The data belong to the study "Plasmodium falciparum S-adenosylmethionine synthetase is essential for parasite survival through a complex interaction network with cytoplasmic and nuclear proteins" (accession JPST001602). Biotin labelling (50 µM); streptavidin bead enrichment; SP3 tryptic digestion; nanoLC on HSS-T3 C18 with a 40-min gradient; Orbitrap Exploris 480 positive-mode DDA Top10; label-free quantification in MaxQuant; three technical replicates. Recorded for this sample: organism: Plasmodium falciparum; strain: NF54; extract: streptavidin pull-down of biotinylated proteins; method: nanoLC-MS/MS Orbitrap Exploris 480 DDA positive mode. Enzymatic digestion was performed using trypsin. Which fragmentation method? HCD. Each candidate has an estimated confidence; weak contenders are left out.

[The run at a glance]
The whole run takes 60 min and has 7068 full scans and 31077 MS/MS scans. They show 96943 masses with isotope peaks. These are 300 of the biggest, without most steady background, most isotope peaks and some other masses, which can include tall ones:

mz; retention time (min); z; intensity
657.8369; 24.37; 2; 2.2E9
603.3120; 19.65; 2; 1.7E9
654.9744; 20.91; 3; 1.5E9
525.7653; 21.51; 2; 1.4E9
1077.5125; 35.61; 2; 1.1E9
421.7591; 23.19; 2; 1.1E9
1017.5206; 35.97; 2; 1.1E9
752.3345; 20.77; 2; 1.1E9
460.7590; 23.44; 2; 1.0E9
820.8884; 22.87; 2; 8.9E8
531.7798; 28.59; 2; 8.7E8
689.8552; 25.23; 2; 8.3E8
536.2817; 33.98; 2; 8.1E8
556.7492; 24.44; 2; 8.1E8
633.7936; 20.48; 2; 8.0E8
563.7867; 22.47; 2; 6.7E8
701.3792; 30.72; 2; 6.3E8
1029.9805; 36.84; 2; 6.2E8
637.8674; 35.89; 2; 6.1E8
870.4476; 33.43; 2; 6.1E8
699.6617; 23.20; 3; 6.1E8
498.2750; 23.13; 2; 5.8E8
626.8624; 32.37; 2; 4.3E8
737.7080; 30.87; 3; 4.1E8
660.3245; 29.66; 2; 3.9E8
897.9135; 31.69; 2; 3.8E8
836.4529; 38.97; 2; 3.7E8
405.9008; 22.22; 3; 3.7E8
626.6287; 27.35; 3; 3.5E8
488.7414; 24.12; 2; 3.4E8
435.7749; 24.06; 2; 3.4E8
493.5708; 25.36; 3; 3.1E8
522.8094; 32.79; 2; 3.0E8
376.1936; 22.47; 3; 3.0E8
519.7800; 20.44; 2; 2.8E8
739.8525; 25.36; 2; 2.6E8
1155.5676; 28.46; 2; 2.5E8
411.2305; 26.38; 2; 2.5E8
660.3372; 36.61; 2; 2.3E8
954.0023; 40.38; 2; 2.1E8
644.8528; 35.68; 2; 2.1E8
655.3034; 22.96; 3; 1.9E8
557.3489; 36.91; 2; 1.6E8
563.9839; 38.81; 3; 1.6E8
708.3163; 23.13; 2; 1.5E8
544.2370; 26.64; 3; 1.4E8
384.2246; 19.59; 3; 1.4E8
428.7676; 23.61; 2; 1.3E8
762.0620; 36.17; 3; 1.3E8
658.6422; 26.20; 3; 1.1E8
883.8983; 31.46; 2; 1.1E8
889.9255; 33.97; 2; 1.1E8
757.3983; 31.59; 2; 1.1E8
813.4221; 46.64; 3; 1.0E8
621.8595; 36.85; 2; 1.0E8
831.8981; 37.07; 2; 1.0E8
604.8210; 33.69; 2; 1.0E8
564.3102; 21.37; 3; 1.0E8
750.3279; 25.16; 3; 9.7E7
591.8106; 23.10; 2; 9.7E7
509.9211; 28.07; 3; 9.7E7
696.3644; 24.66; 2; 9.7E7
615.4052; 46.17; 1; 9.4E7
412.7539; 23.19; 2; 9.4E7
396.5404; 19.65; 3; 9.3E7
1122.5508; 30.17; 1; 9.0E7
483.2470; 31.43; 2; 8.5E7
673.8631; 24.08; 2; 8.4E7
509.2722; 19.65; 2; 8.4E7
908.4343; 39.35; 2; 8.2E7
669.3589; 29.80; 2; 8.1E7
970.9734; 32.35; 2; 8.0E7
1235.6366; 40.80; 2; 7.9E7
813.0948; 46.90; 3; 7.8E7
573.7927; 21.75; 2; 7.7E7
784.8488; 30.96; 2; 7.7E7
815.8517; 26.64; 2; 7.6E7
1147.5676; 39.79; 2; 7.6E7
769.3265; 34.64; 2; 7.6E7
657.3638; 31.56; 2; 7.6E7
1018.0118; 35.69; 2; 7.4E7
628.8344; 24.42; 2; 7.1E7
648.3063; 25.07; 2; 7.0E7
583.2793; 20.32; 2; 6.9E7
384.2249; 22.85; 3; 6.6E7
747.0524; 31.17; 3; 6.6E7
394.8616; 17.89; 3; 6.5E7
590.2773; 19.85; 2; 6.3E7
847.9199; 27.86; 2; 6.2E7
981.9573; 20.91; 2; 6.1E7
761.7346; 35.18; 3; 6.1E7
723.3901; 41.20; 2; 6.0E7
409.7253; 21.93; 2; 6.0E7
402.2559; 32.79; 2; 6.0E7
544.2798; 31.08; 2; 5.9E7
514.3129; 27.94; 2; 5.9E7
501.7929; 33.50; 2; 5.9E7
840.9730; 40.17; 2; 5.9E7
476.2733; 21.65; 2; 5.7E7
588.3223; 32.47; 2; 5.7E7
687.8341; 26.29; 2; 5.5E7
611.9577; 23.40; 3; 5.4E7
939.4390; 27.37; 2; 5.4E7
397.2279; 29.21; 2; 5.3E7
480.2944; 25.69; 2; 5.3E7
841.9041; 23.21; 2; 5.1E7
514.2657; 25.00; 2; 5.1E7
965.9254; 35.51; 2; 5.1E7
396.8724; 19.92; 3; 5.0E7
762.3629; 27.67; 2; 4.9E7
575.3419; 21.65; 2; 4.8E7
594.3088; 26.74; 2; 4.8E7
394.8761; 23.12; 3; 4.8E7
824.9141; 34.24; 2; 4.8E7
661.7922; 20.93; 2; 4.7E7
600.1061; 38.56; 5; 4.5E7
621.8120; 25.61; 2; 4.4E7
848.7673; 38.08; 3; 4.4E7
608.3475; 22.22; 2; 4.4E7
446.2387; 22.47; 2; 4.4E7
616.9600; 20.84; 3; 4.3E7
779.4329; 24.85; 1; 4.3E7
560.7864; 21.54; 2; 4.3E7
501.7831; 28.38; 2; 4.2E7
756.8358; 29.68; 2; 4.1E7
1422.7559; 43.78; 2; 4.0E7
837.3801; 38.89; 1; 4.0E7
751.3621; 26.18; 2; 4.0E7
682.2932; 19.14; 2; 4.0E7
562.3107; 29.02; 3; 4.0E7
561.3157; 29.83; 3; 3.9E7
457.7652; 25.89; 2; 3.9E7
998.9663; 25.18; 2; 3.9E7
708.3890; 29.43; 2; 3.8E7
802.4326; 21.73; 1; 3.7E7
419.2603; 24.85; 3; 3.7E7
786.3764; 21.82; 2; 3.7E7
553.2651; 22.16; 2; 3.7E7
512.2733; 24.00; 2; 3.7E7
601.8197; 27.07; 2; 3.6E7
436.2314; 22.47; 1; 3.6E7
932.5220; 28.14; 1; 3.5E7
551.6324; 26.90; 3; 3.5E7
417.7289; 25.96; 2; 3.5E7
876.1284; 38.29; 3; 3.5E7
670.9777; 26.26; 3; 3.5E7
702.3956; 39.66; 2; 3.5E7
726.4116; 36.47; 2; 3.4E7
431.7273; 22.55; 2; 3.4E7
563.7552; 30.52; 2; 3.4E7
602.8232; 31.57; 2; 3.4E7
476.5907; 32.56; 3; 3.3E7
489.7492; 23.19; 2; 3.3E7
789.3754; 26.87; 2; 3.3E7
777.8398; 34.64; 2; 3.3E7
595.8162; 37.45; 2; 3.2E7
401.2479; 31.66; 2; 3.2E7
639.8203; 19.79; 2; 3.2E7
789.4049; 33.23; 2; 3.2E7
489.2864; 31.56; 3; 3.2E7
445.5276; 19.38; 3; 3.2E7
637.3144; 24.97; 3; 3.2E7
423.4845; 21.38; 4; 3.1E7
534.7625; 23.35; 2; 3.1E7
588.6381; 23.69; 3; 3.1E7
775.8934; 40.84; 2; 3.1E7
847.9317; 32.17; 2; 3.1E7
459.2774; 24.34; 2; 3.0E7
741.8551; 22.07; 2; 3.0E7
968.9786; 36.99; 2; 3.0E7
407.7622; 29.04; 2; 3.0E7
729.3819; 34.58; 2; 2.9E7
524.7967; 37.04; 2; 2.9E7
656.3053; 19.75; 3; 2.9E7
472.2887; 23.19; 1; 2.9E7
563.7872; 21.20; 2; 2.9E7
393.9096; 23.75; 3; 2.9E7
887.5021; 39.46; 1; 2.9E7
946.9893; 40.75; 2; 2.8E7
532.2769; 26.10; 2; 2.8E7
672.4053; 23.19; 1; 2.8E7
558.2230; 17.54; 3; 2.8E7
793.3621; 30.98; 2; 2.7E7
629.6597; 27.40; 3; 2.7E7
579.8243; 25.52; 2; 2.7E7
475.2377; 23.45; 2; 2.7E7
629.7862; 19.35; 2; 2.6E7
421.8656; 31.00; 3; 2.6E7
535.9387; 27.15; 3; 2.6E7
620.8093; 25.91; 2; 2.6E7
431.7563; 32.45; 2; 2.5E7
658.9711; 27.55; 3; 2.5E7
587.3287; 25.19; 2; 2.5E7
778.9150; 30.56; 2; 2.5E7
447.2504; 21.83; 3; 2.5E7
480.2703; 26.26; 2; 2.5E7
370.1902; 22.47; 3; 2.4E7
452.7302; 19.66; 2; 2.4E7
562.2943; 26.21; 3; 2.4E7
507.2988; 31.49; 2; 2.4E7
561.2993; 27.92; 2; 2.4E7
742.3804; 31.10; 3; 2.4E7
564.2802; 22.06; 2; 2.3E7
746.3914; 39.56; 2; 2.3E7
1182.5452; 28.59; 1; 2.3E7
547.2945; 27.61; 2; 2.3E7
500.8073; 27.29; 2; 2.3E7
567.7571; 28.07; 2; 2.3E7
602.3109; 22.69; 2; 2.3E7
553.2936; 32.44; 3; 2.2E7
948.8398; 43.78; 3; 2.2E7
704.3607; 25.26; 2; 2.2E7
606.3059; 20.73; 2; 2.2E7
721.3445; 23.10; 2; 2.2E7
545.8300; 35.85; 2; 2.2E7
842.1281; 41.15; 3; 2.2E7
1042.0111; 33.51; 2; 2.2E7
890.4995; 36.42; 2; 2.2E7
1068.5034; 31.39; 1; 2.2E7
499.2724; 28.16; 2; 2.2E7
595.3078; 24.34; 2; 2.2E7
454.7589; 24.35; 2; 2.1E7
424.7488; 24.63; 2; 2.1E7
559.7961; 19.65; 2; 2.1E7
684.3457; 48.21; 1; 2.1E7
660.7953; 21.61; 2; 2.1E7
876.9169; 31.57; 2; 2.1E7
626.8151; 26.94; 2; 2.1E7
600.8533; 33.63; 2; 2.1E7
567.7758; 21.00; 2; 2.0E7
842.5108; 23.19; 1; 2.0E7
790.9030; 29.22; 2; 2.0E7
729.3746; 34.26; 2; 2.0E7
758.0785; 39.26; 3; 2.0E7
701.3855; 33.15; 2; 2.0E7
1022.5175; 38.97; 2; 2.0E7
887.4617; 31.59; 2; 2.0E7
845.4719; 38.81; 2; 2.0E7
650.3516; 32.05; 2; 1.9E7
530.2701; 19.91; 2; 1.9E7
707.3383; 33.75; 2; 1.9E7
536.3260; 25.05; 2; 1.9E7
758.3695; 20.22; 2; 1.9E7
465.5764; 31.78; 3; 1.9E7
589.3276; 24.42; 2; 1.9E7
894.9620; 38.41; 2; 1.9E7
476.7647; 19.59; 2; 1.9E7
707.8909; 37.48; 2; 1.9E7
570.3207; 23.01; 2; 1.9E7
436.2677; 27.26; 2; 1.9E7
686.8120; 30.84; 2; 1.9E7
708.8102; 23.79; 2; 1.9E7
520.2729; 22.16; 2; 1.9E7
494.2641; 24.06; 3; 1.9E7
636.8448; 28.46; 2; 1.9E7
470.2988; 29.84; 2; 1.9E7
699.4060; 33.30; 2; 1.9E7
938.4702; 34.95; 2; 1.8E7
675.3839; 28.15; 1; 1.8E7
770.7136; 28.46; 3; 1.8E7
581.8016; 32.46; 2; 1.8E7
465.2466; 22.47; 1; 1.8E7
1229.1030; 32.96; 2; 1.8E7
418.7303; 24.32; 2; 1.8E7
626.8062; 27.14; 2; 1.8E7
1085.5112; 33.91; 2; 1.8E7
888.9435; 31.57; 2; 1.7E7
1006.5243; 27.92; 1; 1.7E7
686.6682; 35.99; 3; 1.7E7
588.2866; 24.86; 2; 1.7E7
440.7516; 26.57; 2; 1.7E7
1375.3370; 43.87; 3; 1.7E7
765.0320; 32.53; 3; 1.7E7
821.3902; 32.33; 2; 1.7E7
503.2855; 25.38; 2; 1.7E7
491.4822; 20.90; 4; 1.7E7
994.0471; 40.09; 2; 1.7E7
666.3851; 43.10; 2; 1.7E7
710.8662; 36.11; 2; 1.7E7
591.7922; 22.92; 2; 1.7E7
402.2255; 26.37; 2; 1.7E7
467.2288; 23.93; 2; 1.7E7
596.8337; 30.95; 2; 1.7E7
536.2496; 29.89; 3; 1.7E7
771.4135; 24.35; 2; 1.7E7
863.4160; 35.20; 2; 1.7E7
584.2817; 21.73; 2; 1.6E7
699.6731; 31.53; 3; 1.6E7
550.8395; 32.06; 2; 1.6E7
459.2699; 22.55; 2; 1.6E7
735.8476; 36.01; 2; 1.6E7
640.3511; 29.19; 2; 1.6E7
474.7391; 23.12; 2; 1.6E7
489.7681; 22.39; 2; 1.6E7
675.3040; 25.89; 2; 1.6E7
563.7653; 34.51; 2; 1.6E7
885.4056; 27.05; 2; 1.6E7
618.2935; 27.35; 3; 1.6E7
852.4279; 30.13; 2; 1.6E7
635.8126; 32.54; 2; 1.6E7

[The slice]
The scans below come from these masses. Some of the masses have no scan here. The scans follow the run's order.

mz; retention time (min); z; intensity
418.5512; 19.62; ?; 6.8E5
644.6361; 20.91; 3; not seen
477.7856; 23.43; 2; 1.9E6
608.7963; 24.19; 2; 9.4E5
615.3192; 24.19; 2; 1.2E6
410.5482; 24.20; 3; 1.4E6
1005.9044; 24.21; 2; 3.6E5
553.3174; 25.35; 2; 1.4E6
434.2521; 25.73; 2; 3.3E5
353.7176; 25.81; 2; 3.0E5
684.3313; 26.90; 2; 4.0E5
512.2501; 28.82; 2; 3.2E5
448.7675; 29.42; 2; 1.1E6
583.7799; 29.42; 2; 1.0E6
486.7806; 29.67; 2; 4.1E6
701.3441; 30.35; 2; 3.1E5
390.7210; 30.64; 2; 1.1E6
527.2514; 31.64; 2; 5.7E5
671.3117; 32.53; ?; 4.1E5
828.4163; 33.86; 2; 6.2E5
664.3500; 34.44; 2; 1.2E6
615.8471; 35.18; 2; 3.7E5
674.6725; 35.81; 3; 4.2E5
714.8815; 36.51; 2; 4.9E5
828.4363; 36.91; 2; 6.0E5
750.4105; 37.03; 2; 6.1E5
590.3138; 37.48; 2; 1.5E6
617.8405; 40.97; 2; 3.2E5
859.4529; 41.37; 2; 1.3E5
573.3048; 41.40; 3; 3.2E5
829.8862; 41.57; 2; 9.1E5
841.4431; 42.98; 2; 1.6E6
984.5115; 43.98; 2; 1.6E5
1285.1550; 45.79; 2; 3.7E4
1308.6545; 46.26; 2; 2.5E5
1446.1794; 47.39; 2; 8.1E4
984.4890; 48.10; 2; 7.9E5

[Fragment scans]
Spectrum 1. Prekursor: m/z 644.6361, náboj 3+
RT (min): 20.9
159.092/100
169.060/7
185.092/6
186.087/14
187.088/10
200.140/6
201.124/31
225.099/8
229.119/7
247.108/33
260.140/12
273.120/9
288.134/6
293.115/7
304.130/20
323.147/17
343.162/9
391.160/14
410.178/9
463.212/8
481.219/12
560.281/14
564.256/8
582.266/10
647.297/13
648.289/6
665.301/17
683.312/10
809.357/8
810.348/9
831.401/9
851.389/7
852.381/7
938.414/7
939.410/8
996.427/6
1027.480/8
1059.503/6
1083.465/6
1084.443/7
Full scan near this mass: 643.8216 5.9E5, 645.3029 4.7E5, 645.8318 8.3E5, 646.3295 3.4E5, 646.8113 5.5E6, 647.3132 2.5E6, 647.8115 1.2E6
Assigned peaks: no ion series assigned
Best match: unidentified

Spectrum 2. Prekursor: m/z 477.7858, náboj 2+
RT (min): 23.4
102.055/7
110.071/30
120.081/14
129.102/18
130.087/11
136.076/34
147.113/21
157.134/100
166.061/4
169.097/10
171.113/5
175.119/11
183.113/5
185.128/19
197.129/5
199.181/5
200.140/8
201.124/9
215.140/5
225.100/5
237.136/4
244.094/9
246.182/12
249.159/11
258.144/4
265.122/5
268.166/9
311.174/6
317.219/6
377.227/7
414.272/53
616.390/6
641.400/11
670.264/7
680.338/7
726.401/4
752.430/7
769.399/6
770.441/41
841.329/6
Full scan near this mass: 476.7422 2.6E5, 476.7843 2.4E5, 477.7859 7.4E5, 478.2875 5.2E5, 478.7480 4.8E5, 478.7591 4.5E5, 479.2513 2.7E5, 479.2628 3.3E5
Assigned peaks:
ion	m/z
y1 +K	147.11
y3 +GL	317.22
y4 +P	414.27
y6 +QV	641.40
y7 +E	770.44
b2 +AL	185.13
y1-H2O	129.10
y1-NH3	130.09
y7-H2O	752.43
a2	157.13
internal GL	171.11
internal VP	197.13
internal PGL	268.17
imm. E	102.06
Best match: ALEQVPGLK (99%)

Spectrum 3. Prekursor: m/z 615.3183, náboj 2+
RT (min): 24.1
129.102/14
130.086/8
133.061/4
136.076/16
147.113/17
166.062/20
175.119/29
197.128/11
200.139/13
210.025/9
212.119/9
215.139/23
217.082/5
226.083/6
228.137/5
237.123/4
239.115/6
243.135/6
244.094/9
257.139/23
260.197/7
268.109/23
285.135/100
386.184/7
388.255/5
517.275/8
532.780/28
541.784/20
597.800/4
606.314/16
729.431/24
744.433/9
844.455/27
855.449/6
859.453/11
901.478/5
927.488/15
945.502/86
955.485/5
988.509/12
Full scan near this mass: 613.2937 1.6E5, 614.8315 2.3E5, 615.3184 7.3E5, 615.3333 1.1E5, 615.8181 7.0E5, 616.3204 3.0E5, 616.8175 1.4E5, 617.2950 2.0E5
Assigned peaks:
ion	m/z
y1 +R	175.12
y4 +LND	517.28
y6 +IV	729.43
y7 +D	844.46
y8 +T	945.50
y9++ +H	541.78
b2 +FH	285.14
b3 +T	386.18
y8-H2O	927.49
y9-H2O++	532.78
a2	257.14
parent-H2O++	606.31
internal LN-CO	200.14
internal TD	217.08
internal LN	228.14
internal HT	239.12
Best match: FHTDIVLNDR (99%)

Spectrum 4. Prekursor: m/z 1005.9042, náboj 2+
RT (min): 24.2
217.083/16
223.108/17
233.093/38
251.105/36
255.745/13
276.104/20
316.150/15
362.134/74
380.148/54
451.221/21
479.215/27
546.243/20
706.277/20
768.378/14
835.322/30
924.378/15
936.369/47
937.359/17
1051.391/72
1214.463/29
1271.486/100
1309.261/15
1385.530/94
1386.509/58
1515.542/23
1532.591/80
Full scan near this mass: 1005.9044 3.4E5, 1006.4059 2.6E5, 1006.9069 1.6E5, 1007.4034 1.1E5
Assigned peaks:
ion	m/z
y2 +PC[Carbamidomethyl]	276.10
y4 +NR	546.24
y5 +C[Carbamidomethyl]	706.28
y6 +E	835.32
y7 +T	936.37
y8 +D	1051.39
y9 +Y	1214.46
y10 +G	1271.49
y11 +N	1385.53
y12 +F	1532.59
y15++ +SEV	924.38
b2 +YS	251.11
b3 +E	380.15
b4 +V	479.22
y12-NH3	1515.54
b2-H2O	233.09
b3-H2O	362.13
a2	223.11
a4	451.22
internal SE	217.08
internal SEV	316.15
Best match: YSEVFNGYDTEC[Carbamidomethyl]NRPC[Carbamidomethyl] (99%)

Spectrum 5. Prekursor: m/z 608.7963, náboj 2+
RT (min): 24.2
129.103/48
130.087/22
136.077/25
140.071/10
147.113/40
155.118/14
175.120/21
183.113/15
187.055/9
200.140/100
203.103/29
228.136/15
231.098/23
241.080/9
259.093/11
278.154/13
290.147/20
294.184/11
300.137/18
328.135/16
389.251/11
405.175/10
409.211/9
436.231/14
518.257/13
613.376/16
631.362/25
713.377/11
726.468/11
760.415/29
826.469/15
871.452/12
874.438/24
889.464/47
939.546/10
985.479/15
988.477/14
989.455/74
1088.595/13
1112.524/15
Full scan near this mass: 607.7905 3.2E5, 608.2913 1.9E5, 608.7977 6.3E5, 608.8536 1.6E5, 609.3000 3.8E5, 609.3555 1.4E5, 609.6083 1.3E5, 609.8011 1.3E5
Assigned peaks:
ion	m/z
y1 +R	175.12
y2 +D	290.15
y3 +D	405.18
y4 +I	518.26
y7 +NEL	874.44
y8 +D	989.46
b2 +NI	228.14
a2	200.14
Best match: NIDNELIDDR (99%)

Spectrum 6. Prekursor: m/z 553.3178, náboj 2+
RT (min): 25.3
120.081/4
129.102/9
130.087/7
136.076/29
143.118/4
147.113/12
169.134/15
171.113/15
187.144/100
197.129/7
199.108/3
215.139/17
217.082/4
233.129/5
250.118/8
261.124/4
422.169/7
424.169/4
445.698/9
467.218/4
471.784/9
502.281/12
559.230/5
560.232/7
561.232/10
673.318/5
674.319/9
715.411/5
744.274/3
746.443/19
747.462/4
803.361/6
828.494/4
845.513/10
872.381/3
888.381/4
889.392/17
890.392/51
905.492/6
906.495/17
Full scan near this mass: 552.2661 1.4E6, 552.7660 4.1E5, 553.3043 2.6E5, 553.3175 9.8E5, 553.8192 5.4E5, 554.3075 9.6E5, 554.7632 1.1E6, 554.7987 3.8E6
Assigned peaks:
ion	m/z
y1 +K	147.11
y7	746.44
y8 +V	845.51
y9++ +P	471.78
b2 +YP	261.12
y1-H2O	129.10
y1-NH3	130.09
a2	233.13
imm. Y	136.08
Best match: YPVSSVNVIK (90%)

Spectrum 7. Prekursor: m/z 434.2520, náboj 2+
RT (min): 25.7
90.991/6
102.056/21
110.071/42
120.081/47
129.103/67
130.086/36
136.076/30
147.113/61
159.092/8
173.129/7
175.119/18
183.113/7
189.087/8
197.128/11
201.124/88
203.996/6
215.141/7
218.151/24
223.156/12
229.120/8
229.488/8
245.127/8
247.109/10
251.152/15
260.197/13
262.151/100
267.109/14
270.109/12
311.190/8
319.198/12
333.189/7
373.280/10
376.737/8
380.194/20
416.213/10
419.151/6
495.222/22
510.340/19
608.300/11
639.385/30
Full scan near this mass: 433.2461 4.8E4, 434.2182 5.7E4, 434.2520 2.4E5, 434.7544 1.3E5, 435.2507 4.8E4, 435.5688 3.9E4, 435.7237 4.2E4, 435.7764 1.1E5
Assigned peaks:
ion	m/z
y1 +K	147.11
y2 +L	260.20
y3 +I	373.28
y4 +H	510.34
y5 +E	639.39
y6++ +L	376.74
b2 +DL	229.12
b4 +EH	495.22
b5 +I	608.30
y1-H2O	129.10
y1-NH3	130.09
y5-H2O++	311.19
a2	201.12
internal HI-CO	223.16
internal HI	251.15
internal EH	267.11
internal LEH	380.19
imm. E	102.06
imm. H	110.07
Best match: DLEHILK (99%)

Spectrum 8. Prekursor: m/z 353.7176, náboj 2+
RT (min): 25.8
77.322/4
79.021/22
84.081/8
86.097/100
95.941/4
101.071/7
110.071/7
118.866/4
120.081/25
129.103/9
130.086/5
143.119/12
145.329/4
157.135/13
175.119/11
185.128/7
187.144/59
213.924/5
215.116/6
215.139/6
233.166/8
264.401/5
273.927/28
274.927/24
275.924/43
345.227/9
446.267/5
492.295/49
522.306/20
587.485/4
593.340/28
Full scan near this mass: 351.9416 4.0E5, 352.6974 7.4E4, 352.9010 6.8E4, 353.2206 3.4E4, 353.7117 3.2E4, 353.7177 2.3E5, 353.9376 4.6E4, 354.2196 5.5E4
Assigned peaks: no ion series assigned
Best match: none found

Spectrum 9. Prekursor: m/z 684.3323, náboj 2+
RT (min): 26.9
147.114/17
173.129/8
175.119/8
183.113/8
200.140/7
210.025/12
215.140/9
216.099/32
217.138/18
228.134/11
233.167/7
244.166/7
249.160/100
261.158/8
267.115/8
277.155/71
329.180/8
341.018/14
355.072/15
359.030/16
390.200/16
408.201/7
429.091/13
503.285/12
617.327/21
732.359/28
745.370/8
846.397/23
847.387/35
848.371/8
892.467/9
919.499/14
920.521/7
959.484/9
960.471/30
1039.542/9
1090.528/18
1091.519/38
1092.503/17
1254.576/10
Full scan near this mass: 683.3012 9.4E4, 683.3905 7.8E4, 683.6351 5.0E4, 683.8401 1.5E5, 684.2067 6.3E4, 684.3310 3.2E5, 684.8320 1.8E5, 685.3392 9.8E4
Assigned peaks:
ion	m/z
y1 +K	147.11
y3 +NE	390.20
y4 +L	503.29
y5 +N	617.33
y6 +N[Deamidated]	732.36
y7 +D	847.39
y8 +I	960.47
y9 +M	1091.52
y10 +Y	1254.58
b2 +IY	277.16
b3 +M	408.20
b9	1092.50
b7-NH3	848.37
a2	249.16
internal NL-CO	200.14
internal NL	228.13
Best match: IYMIDN[Deamidated]NLNEK (90%); IYMIDNN[Deamidated]LNEK (10%)
The fragments leave the site open.

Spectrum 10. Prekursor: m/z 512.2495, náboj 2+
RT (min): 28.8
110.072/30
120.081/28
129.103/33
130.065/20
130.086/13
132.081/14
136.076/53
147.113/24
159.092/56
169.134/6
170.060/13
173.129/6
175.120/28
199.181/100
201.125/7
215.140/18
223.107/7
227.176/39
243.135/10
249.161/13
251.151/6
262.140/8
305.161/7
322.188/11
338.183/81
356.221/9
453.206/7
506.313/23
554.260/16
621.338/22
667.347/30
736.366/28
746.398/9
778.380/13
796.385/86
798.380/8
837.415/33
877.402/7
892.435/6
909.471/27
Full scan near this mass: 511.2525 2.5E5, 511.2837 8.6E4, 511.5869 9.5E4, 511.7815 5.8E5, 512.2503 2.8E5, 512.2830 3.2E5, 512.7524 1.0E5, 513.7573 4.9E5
Assigned peaks:
ion	m/z
y1 +R	175.12
y2 +F	322.19
y4 +AI	506.31
y5 +D	621.34
y6 +D	736.37
y7 +T	837.42
y2-NH3	305.16
imm. F	120.08
imm. W	159.09
Best match: WTDDAIFR (99%)
Probably co-isolated: LLELTDYR/2 at m/z 511.78, with b2 227.18, y2 338.18, b3 356.22, y4 554.26, y5 667.35, y6 796.39, y7 909.47

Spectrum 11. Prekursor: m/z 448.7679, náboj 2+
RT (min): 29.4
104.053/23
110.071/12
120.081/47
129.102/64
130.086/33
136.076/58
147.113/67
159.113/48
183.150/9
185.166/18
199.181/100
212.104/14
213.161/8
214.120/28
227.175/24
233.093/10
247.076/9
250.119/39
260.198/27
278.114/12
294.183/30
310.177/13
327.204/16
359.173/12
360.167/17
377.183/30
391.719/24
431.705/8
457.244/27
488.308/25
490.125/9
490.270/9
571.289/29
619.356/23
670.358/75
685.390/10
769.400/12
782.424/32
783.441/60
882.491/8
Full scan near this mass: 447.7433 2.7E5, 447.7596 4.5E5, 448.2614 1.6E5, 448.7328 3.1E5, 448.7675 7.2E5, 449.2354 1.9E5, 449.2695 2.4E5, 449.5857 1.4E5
Assigned peaks:
ion	m/z
y1 +K	147.11
y2 +F	294.18
y3 +Y	457.24
y4 +N	571.29
y5 +V	670.36
y6 +L	783.44
b2 +IL	227.18
y1-H2O	129.10
y1-NH3	130.09
a2	199.18
internal LV-CO	185.17
internal LV	213.16
internal VN	214.12
internal NY-CO	250.12
internal NY	278.11
internal LVN	327.20
internal VNY	377.18
internal LVNY	490.27
imm. F	120.08
imm. Y	136.08
Best match: ILVNYFK (98%)

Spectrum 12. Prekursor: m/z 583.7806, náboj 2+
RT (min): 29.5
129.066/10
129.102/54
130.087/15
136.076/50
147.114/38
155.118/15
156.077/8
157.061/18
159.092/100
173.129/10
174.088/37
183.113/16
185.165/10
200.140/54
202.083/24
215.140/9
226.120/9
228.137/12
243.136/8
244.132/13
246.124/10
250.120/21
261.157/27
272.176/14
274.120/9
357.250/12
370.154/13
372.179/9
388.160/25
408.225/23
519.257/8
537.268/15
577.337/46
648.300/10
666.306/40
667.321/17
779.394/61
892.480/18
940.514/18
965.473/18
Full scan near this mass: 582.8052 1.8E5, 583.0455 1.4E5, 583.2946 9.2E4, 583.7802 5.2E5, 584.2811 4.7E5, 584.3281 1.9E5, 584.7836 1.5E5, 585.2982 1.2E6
Assigned peaks:
ion	m/z
y1 +K	147.11
y2 +N	261.16
y3 +F	408.23
y4 +E	537.27
y5 +E	666.31
y6 +I	779.39
y7 +W	965.47
b2 +NS	202.08
b3 +W	388.16
y1-H2O	129.10
y1-NH3	130.09
y2-NH3	244.13
y4-H2O	519.26
y5-H2O	648.30
b3-H2O	370.15
a2	174.09
internal IE-CO	215.14
internal IE	243.14
internal SW-CO	246.12
internal SW	274.12
internal IEE	372.18
imm. W	159.09
Best match: NSWIEEFNK (99%)

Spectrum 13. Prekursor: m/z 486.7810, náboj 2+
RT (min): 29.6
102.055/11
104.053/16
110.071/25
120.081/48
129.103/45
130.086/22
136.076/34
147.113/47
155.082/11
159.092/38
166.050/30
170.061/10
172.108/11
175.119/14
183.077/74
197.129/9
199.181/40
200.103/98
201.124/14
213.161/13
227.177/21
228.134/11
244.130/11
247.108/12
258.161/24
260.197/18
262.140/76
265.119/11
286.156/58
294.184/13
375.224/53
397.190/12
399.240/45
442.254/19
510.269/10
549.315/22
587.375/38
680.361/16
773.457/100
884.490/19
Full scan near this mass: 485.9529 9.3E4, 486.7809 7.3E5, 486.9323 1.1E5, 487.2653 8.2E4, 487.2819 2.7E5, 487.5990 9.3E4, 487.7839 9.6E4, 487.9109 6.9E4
Assigned peaks:
ion	m/z
y1 +K	147.11
y2 +D	262.14
y3 +I	375.22
y5 +VL	587.38
y6 +W	773.46
b2 +AQ	200.10
y1-H2O	129.10
y1-NH3	130.09
y2-H2O	244.13
y7-NH3	884.49
y7-H2O++	442.25
b2-NH3	183.08
a2	172.11
internal LI-CO	199.18
internal VL	213.16
internal LI	227.18
internal WV-CO	258.16
internal WV	286.16
internal WVL	399.24
imm. W	159.09
Best match: AQWVLIDK (99%)

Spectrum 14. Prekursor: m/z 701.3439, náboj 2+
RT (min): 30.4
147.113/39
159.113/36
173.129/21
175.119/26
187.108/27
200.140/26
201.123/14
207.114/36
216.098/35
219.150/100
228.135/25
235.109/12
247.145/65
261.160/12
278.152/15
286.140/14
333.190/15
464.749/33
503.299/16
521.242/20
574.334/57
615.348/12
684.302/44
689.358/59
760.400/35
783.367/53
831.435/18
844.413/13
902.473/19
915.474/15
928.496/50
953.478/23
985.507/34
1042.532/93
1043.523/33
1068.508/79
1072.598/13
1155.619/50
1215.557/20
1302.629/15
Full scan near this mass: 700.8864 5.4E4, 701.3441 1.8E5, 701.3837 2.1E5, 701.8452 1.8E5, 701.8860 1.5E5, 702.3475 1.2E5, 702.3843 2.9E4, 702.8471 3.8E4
Assigned peaks:
ion	m/z
y1 +K	147.11
y2 +M	278.15
y4 +NE	521.24
y5 +Y	684.30
y6 +V	783.37
y8 +GI	953.48
y9 +N[Deamidated]	1068.51
y10 +F	1215.56
y11 +S	1302.63
b2 +VS	187.11
a2	159.11
internal N[Deamidated]GI	286.14
Best match: VSFN[Deamidated]GIVYNEMK (99%)

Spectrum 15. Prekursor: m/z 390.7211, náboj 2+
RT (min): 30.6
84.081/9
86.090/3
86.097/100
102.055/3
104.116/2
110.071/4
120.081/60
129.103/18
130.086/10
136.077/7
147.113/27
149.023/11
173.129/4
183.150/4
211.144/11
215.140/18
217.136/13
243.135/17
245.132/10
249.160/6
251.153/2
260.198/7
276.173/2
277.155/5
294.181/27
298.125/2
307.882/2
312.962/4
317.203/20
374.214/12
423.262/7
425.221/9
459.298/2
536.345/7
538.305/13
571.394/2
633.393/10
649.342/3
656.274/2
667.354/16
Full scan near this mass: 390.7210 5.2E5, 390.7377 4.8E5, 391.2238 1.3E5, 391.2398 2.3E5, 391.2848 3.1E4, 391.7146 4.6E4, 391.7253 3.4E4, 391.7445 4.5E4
Assigned peaks: no ion series assigned
Best match: unknown

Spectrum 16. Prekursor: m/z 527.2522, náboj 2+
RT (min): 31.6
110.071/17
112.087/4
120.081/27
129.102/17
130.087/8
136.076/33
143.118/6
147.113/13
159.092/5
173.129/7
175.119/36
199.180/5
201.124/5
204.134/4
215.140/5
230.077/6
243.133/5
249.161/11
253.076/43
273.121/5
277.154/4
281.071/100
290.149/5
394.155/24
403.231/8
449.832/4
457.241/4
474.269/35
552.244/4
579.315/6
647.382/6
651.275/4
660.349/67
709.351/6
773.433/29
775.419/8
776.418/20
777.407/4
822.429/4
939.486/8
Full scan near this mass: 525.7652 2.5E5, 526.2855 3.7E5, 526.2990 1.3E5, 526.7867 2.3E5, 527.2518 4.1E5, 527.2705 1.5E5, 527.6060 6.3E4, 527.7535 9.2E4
Assigned peaks:
ion	m/z
y1 +R	175.12
y2 +D	290.15
y3 +L	403.23
y4 +A	474.27
y5 +W	660.35
y6 +L	773.43
b2 +C[Pyro-carbamidomethyl]H	281.07
b3 +L	394.16
b5 +WA	651.28
y2-NH3	273.12
y4-NH3	457.24
a2	253.08
imm. H	110.07
imm. R-NH3	112.09
imm. W	159.09
Best match: C[Pyro-carbamidomethyl]HLWALDR (75%)

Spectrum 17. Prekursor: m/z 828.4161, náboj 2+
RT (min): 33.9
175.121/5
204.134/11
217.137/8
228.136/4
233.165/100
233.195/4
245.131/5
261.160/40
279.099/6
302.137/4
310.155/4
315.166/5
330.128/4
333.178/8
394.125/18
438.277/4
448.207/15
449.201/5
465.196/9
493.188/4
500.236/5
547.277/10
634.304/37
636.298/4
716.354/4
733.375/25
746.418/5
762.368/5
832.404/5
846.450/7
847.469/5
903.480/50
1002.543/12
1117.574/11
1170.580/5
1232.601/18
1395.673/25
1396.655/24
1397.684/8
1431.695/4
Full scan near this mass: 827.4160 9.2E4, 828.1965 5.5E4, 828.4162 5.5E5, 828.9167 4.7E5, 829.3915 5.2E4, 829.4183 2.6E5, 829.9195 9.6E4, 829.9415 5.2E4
Assigned peaks:
ion	m/z
y2 +GK	204.13
y3 +E	333.18
y4 +D	448.21
y5 +V	547.28
y6 +S	634.30
y7 +V	733.38
y8 +L	846.45
y9 +G	903.48
y10 +V	1002.54
y11 +D	1117.57
y12 +D	1232.60
y13 +Y	1395.67
b2 +FI	261.16
y3-H2O	315.17
y7-NH3	716.35
a2	233.17
internal YD	279.10
internal SVD	302.14
internal DDV	330.13
internal YDD	394.13
Best match: FIYDDVGLVSVDEGK (99%)

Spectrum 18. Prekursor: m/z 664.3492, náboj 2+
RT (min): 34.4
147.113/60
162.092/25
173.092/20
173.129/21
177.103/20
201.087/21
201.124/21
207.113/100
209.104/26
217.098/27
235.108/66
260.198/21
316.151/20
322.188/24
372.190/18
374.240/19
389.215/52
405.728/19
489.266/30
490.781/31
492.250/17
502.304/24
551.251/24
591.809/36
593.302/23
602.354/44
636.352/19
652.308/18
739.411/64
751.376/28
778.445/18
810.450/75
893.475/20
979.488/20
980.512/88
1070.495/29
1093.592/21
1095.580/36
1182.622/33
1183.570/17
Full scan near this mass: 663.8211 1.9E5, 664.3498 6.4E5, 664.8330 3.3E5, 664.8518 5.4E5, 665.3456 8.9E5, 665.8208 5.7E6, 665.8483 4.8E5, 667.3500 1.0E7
Assigned peaks:
ion	m/z
y1 +K	147.11
y3 +NQ	389.22
y4 +I	502.30
y6 +LY	778.45
y7 +D	893.48
y8 +S	980.51
y9 +L	1093.59
b2 +FS	235.11
y3-NH3	372.19
b2-H2O	217.10
a2	207.11
internal LSD	316.15
Best match: FSLSDLYINQK (99%)

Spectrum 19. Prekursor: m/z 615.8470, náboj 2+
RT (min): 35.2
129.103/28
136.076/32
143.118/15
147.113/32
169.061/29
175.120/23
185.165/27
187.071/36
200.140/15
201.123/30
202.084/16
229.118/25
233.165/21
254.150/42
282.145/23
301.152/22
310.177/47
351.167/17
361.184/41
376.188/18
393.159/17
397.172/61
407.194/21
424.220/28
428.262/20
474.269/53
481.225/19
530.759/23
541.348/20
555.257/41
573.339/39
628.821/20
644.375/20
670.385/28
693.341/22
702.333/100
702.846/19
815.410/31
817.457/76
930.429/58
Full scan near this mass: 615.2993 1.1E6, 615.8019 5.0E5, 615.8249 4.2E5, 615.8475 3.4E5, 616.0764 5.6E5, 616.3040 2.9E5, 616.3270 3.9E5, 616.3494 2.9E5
Assigned peaks:
ion	m/z
y1 +R	175.12
y4 +GVP	428.26
y5 +L	541.35
y6 +E	670.39
y7 +F	817.46
b3 +VSN	301.15
Best match: VSNIFELGVPR (99%)
Probably co-isolated: EGIDLFMNYK/2 at m/z 615.30, with y1 147.11, b2 187.07, y2 310.18, y3 424.22, y4 555.26, y5 702.33, y6 815.41

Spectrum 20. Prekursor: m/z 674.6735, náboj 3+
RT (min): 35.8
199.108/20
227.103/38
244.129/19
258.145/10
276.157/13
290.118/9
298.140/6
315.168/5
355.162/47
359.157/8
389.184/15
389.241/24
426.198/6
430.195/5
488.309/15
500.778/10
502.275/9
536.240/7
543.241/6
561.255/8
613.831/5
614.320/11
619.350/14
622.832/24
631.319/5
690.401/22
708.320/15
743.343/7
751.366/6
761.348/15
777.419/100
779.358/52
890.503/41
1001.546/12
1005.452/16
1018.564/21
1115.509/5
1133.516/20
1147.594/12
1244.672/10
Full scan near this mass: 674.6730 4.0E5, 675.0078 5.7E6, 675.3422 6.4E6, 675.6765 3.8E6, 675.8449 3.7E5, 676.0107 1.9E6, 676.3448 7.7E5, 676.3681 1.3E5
Assigned peaks: no ion series assigned
Best match: unknown

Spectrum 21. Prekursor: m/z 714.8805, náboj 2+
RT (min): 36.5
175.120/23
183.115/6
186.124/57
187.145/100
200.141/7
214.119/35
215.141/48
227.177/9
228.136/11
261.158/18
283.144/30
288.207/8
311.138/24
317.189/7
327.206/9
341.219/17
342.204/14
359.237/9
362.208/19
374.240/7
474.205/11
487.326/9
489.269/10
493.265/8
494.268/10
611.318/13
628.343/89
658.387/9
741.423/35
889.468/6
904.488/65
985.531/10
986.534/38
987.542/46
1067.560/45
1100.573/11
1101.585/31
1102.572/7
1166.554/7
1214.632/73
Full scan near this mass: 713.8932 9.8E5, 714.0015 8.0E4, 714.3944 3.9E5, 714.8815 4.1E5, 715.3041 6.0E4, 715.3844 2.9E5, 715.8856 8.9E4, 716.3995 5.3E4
Assigned peaks:
ion	m/z
y1 +R	175.12
y5	628.34
y6 +I	741.42
y7 +Y	904.49
y8 +Y	1067.56
y9 +F	1214.63
b2 +TI	215.14
b3 +F	362.21
y5-NH3	611.32
a2	187.15
internal LN-CO	200.14
internal LN	228.14
internal FY-CO	283.14
internal FY	311.14
internal FYY	474.21
Best match: TIFYYIPLNER (99%)

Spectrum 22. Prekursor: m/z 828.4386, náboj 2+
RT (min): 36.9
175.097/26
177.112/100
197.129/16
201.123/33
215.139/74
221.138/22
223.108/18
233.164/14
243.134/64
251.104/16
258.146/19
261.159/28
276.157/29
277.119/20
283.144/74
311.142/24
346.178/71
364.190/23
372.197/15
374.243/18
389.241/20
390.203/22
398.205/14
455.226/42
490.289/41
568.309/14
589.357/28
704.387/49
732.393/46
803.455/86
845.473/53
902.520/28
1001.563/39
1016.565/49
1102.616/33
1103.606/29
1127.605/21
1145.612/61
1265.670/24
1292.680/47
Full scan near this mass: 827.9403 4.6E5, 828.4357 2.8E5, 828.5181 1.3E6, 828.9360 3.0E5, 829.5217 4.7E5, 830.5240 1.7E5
Assigned peaks:
ion	m/z
y2 +EK	276.16
y3 +I	389.24
y4 +T	490.29
y5 +V	589.36
y6 +D	704.39
y7 +V	803.46
y8 +V	902.52
y9 +N	1016.57
y10 +E	1145.61
y11 +F	1292.68
b2 +LS	201.12
b3 +Y	364.19
y2-H2O	258.15
y10-H2O	1127.61
b3-H2O	346.18
internal TI-H2O	197.13
internal TI	215.14
internal SY-CO	223.11
internal IE	243.13
internal SY	251.10
internal FE	277.12
internal YF-CO	283.14
internal YF	311.14
Best match: LSYFENVVDVTIEK (90%)

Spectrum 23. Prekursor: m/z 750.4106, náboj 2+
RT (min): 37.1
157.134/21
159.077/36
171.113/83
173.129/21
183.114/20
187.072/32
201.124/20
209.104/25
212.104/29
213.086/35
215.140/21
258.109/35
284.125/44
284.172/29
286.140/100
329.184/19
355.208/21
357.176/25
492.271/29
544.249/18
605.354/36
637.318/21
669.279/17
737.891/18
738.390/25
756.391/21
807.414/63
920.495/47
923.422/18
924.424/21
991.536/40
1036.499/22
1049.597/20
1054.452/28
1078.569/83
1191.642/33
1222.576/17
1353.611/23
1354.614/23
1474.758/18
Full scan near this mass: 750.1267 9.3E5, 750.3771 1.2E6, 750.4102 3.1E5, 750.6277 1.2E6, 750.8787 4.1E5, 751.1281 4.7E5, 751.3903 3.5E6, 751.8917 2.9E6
Assigned peaks:
ion	m/z
y9	1049.60
b2 +LS	201.12
b2-H2O	183.11
a2	173.13
Best match: LSSYNNLFLTLSK (60%)

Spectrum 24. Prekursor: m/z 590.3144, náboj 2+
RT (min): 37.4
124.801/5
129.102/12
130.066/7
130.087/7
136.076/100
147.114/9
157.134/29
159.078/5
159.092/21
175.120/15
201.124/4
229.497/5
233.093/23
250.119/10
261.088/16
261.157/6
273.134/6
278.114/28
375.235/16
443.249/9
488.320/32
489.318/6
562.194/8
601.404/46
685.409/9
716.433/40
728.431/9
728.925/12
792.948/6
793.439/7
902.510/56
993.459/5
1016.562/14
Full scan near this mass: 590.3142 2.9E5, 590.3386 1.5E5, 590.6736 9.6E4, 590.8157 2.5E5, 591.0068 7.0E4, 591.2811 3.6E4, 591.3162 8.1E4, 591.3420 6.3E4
Assigned peaks:
ion	m/z
y1 +R	175.12
y3 +SI	375.24
y4 +L	488.32
y5 +I	601.40
y6 +D	716.43
y7 +W	902.51
y8 +N	1016.56
b2 +YN	278.11
y7-NH3++	443.25
b2-NH3	261.09
b4-NH3	562.19
a2	250.12
internal LS	201.12
imm. Y	136.08
imm. W	159.09
Best match: YNWDILSIR (99%)

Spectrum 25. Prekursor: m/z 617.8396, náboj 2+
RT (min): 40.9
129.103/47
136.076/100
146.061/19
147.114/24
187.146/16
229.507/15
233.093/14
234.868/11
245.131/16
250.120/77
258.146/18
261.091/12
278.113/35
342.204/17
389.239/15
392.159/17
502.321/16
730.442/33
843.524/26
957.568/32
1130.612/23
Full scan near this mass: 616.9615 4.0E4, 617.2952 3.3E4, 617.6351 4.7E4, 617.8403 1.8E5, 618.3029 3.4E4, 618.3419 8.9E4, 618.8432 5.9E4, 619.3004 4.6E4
Assigned peaks:
ion	m/z
y1 +K	147.11
y3 +LE	389.24
y4 +L	502.32
y6 +LD	730.44
y7 +I	843.52
y8 +N	957.57
b2 +NY	278.11
b3 +N	392.16
y1-H2O	129.10
y2-H2O	258.15
b2-NH3	261.09
a2	250.12
internal ILD	342.20
imm. Y	136.08
Best match: NYNILDLLEK (99%)

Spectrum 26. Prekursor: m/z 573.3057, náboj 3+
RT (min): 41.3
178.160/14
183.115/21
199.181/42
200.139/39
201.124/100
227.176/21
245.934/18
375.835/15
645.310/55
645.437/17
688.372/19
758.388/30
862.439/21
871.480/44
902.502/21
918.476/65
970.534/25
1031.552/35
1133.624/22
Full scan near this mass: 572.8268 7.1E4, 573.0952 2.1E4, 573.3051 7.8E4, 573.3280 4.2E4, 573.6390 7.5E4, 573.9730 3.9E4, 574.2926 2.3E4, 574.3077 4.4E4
Assigned peaks:
ion	m/z
y5	645.31
y6 +I	758.39
y7 +I	871.48
y8 +V	970.53
y9 +Y	1133.62
y11++ +IE	688.37
a2	201.12
internal II-CO	199.18
internal II	227.18
Best match: DLNIEYVIIGHFER (90%)

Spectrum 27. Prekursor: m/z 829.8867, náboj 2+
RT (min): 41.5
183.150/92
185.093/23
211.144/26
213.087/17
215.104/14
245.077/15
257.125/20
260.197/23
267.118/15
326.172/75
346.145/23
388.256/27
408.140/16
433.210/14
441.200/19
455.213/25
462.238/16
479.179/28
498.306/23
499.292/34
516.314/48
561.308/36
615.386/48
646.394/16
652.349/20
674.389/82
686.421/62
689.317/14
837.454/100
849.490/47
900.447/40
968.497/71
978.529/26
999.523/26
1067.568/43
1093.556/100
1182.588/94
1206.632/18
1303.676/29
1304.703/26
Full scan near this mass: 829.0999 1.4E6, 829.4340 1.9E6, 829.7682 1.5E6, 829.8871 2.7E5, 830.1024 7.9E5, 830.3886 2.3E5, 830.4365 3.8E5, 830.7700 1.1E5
Assigned peaks: no ion series assigned
Best match: unknown
Part of the spectrum fits: KGFEVIYMVDPIDEYAVQQLK/3 at m/z 829.10, with y2 260.20, y3 388.26, b4 462.24, y4 516.31, y5 615.39, b6 674.39, y6 686.42, b7 837.45, b8 968.50, y8 978.53, y9 1093.56, b10 1182.59, y10 1206.63

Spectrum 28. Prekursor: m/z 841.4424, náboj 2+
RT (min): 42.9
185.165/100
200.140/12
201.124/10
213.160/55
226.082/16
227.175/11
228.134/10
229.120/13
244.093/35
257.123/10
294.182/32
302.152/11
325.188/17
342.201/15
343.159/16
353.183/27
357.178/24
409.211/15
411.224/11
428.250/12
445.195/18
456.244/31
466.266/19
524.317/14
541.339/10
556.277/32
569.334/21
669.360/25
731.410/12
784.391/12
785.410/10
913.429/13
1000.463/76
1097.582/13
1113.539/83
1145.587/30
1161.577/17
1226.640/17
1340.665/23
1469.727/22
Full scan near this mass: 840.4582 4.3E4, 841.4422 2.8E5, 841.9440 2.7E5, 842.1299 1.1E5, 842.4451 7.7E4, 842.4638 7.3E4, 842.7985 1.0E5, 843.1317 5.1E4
Assigned peaks:
ion	m/z
y2 +FK	294.18
y3 +D	409.21
y4 +F	556.28
y5 +I	669.36
y6 +D	784.39
y7 +E	913.43
y8 +S	1000.46
y9 +L	1113.54
y10 +I	1226.64
y11 +N	1340.67
y12 +E	1469.73
b2 +IV	213.16
b3 +E	342.20
b4 +N	456.24
b5 +I	569.33
a2	185.17
a4	428.25
a5	541.34
internal NI-CO	200.14
internal LS	201.12
internal EN-H2O	226.08
internal IL	227.18
internal NI	228.13
internal VE	229.12
internal EN	244.09
internal VEN	343.16
internal ENI	357.18
internal LSED	445.20
Best match: IVENILSEDIFDFK (99%)

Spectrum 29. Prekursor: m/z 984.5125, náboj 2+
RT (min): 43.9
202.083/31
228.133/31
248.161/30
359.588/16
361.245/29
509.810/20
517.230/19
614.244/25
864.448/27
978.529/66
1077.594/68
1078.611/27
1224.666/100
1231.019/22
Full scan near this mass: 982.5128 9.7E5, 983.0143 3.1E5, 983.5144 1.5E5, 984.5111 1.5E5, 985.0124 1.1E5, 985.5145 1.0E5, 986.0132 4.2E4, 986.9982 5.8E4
Assigned peaks:
ion	m/z
y2 +TK	248.16
y3 +I	361.25
y8	978.53
y9 +V	1077.59
y10 +F	1224.67
b2 +IN	228.13
b5 +SDS	517.23
b6-NH3	614.24
internal NS	202.08
Best match: INSDSNIFVNFENIITK (90%)

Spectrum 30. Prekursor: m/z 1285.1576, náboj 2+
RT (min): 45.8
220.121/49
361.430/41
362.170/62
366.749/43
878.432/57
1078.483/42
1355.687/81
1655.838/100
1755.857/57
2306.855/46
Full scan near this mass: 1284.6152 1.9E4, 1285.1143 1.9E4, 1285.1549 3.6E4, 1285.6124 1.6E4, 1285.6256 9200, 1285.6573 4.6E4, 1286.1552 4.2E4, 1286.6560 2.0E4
Assigned peaks:
ion	m/z
y11	1355.69
y14 +SNV	1655.84
b3 +VFD	362.17
Best match: VFDYIYISNVYNANDIYELIK (60%)

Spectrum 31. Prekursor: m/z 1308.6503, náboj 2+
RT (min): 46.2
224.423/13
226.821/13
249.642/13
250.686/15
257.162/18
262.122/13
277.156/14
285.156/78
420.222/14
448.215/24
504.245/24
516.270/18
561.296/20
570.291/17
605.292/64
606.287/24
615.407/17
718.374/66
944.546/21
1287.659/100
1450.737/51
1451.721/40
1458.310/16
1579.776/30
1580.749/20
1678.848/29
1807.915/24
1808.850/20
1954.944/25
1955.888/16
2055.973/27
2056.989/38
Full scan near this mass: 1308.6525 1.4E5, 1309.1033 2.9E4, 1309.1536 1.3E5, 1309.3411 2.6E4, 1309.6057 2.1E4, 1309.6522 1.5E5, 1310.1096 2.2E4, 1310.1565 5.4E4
Assigned peaks:
ion	m/z
y4	504.25
y5 +T	605.29
y6 +I	718.37
y8 +LI	944.55
y11 +PMD	1287.66
y12 +Y	1450.74
y13 +E	1579.78
y14 +V	1678.85
y16 +FE	1954.94
y17 +T	2055.97
b3 +GNL	285.16
b4 +Y	448.22
b5 +I	561.30
a3	257.16
a4	420.22
internal LY	277.16
y17 13C	2056.99
Best match: GNLYITFEVEYPMDLIITNENK (99%)

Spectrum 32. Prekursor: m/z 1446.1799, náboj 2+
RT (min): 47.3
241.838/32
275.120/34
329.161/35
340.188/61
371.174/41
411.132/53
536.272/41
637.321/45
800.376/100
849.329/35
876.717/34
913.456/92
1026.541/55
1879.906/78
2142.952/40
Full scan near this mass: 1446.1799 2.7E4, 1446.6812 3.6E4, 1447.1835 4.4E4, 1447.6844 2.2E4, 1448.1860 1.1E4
Assigned peaks:
ion	m/z
y6	536.27
y7 +T	637.32
y8 +Y	800.38
y9 +L	913.46
y10 +L	1026.54
y17	1879.91
b3 +SYC[Carbamidomethyl]	411.13
internal PIE	340.19
internal C[Carbamidomethyl]PI	371.17
Best match: SYC[Carbamidomethyl]PIEYVDSEDFLFLLYTSGSTGK (90%)

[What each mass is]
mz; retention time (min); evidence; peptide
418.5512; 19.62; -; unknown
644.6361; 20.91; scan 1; unknown
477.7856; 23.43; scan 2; ALEQVPGLK
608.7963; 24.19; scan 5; NIDNELIDDR
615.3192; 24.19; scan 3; FHTDIVLNDR
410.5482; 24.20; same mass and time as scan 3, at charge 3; FHTDIVLNDR
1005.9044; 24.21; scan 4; YSEVFNGYDTEC[Carbamidomethyl]NRPC[Carbamidomethyl]
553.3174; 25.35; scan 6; YPVSSVNVIK
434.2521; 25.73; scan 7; DLEHILK
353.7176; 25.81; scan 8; unknown
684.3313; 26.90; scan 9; IYMIDN[Deamidated]NLNEK (site uncertain)
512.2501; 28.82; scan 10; WTDDAIFR
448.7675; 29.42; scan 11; ILVNYFK
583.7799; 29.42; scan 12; NSWIEEFNK
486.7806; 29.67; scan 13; AQWVLIDK
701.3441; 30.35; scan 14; VSFN[Deamidated]GIVYNEMK
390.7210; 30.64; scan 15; unknown
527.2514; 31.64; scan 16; C[Pyro-carbamidomethyl]HLWALDR (uncertain)
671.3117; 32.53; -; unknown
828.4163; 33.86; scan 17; FIYDDVGLVSVDEGK
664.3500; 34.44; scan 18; FSLSDLYINQK
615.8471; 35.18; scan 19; VSNIFELGVPR
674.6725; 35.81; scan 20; unknown
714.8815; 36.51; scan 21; TIFYYIPLNER
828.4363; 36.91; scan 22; LSYFENVVDVTIEK
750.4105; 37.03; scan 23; LSSYNNLFLTLSK (uncertain)
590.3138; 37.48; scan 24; YNWDILSIR
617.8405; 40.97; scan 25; NYNILDLLEK
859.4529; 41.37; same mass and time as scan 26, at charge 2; DLNIEYVIIGHFER
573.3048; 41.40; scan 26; DLNIEYVIIGHFER
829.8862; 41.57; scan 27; unknown
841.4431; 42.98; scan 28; IVENILSEDIFDFK
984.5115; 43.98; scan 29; INSDSNIFVNFENIITK
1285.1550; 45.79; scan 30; VFDYIYISNVYNANDIYELIK (uncertain)
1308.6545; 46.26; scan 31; GNLYITFEVEYPMDLIITNENK
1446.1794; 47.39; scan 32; SYC[Carbamidomethyl]PIEYVDSEDFLFLLYTSGSTGK
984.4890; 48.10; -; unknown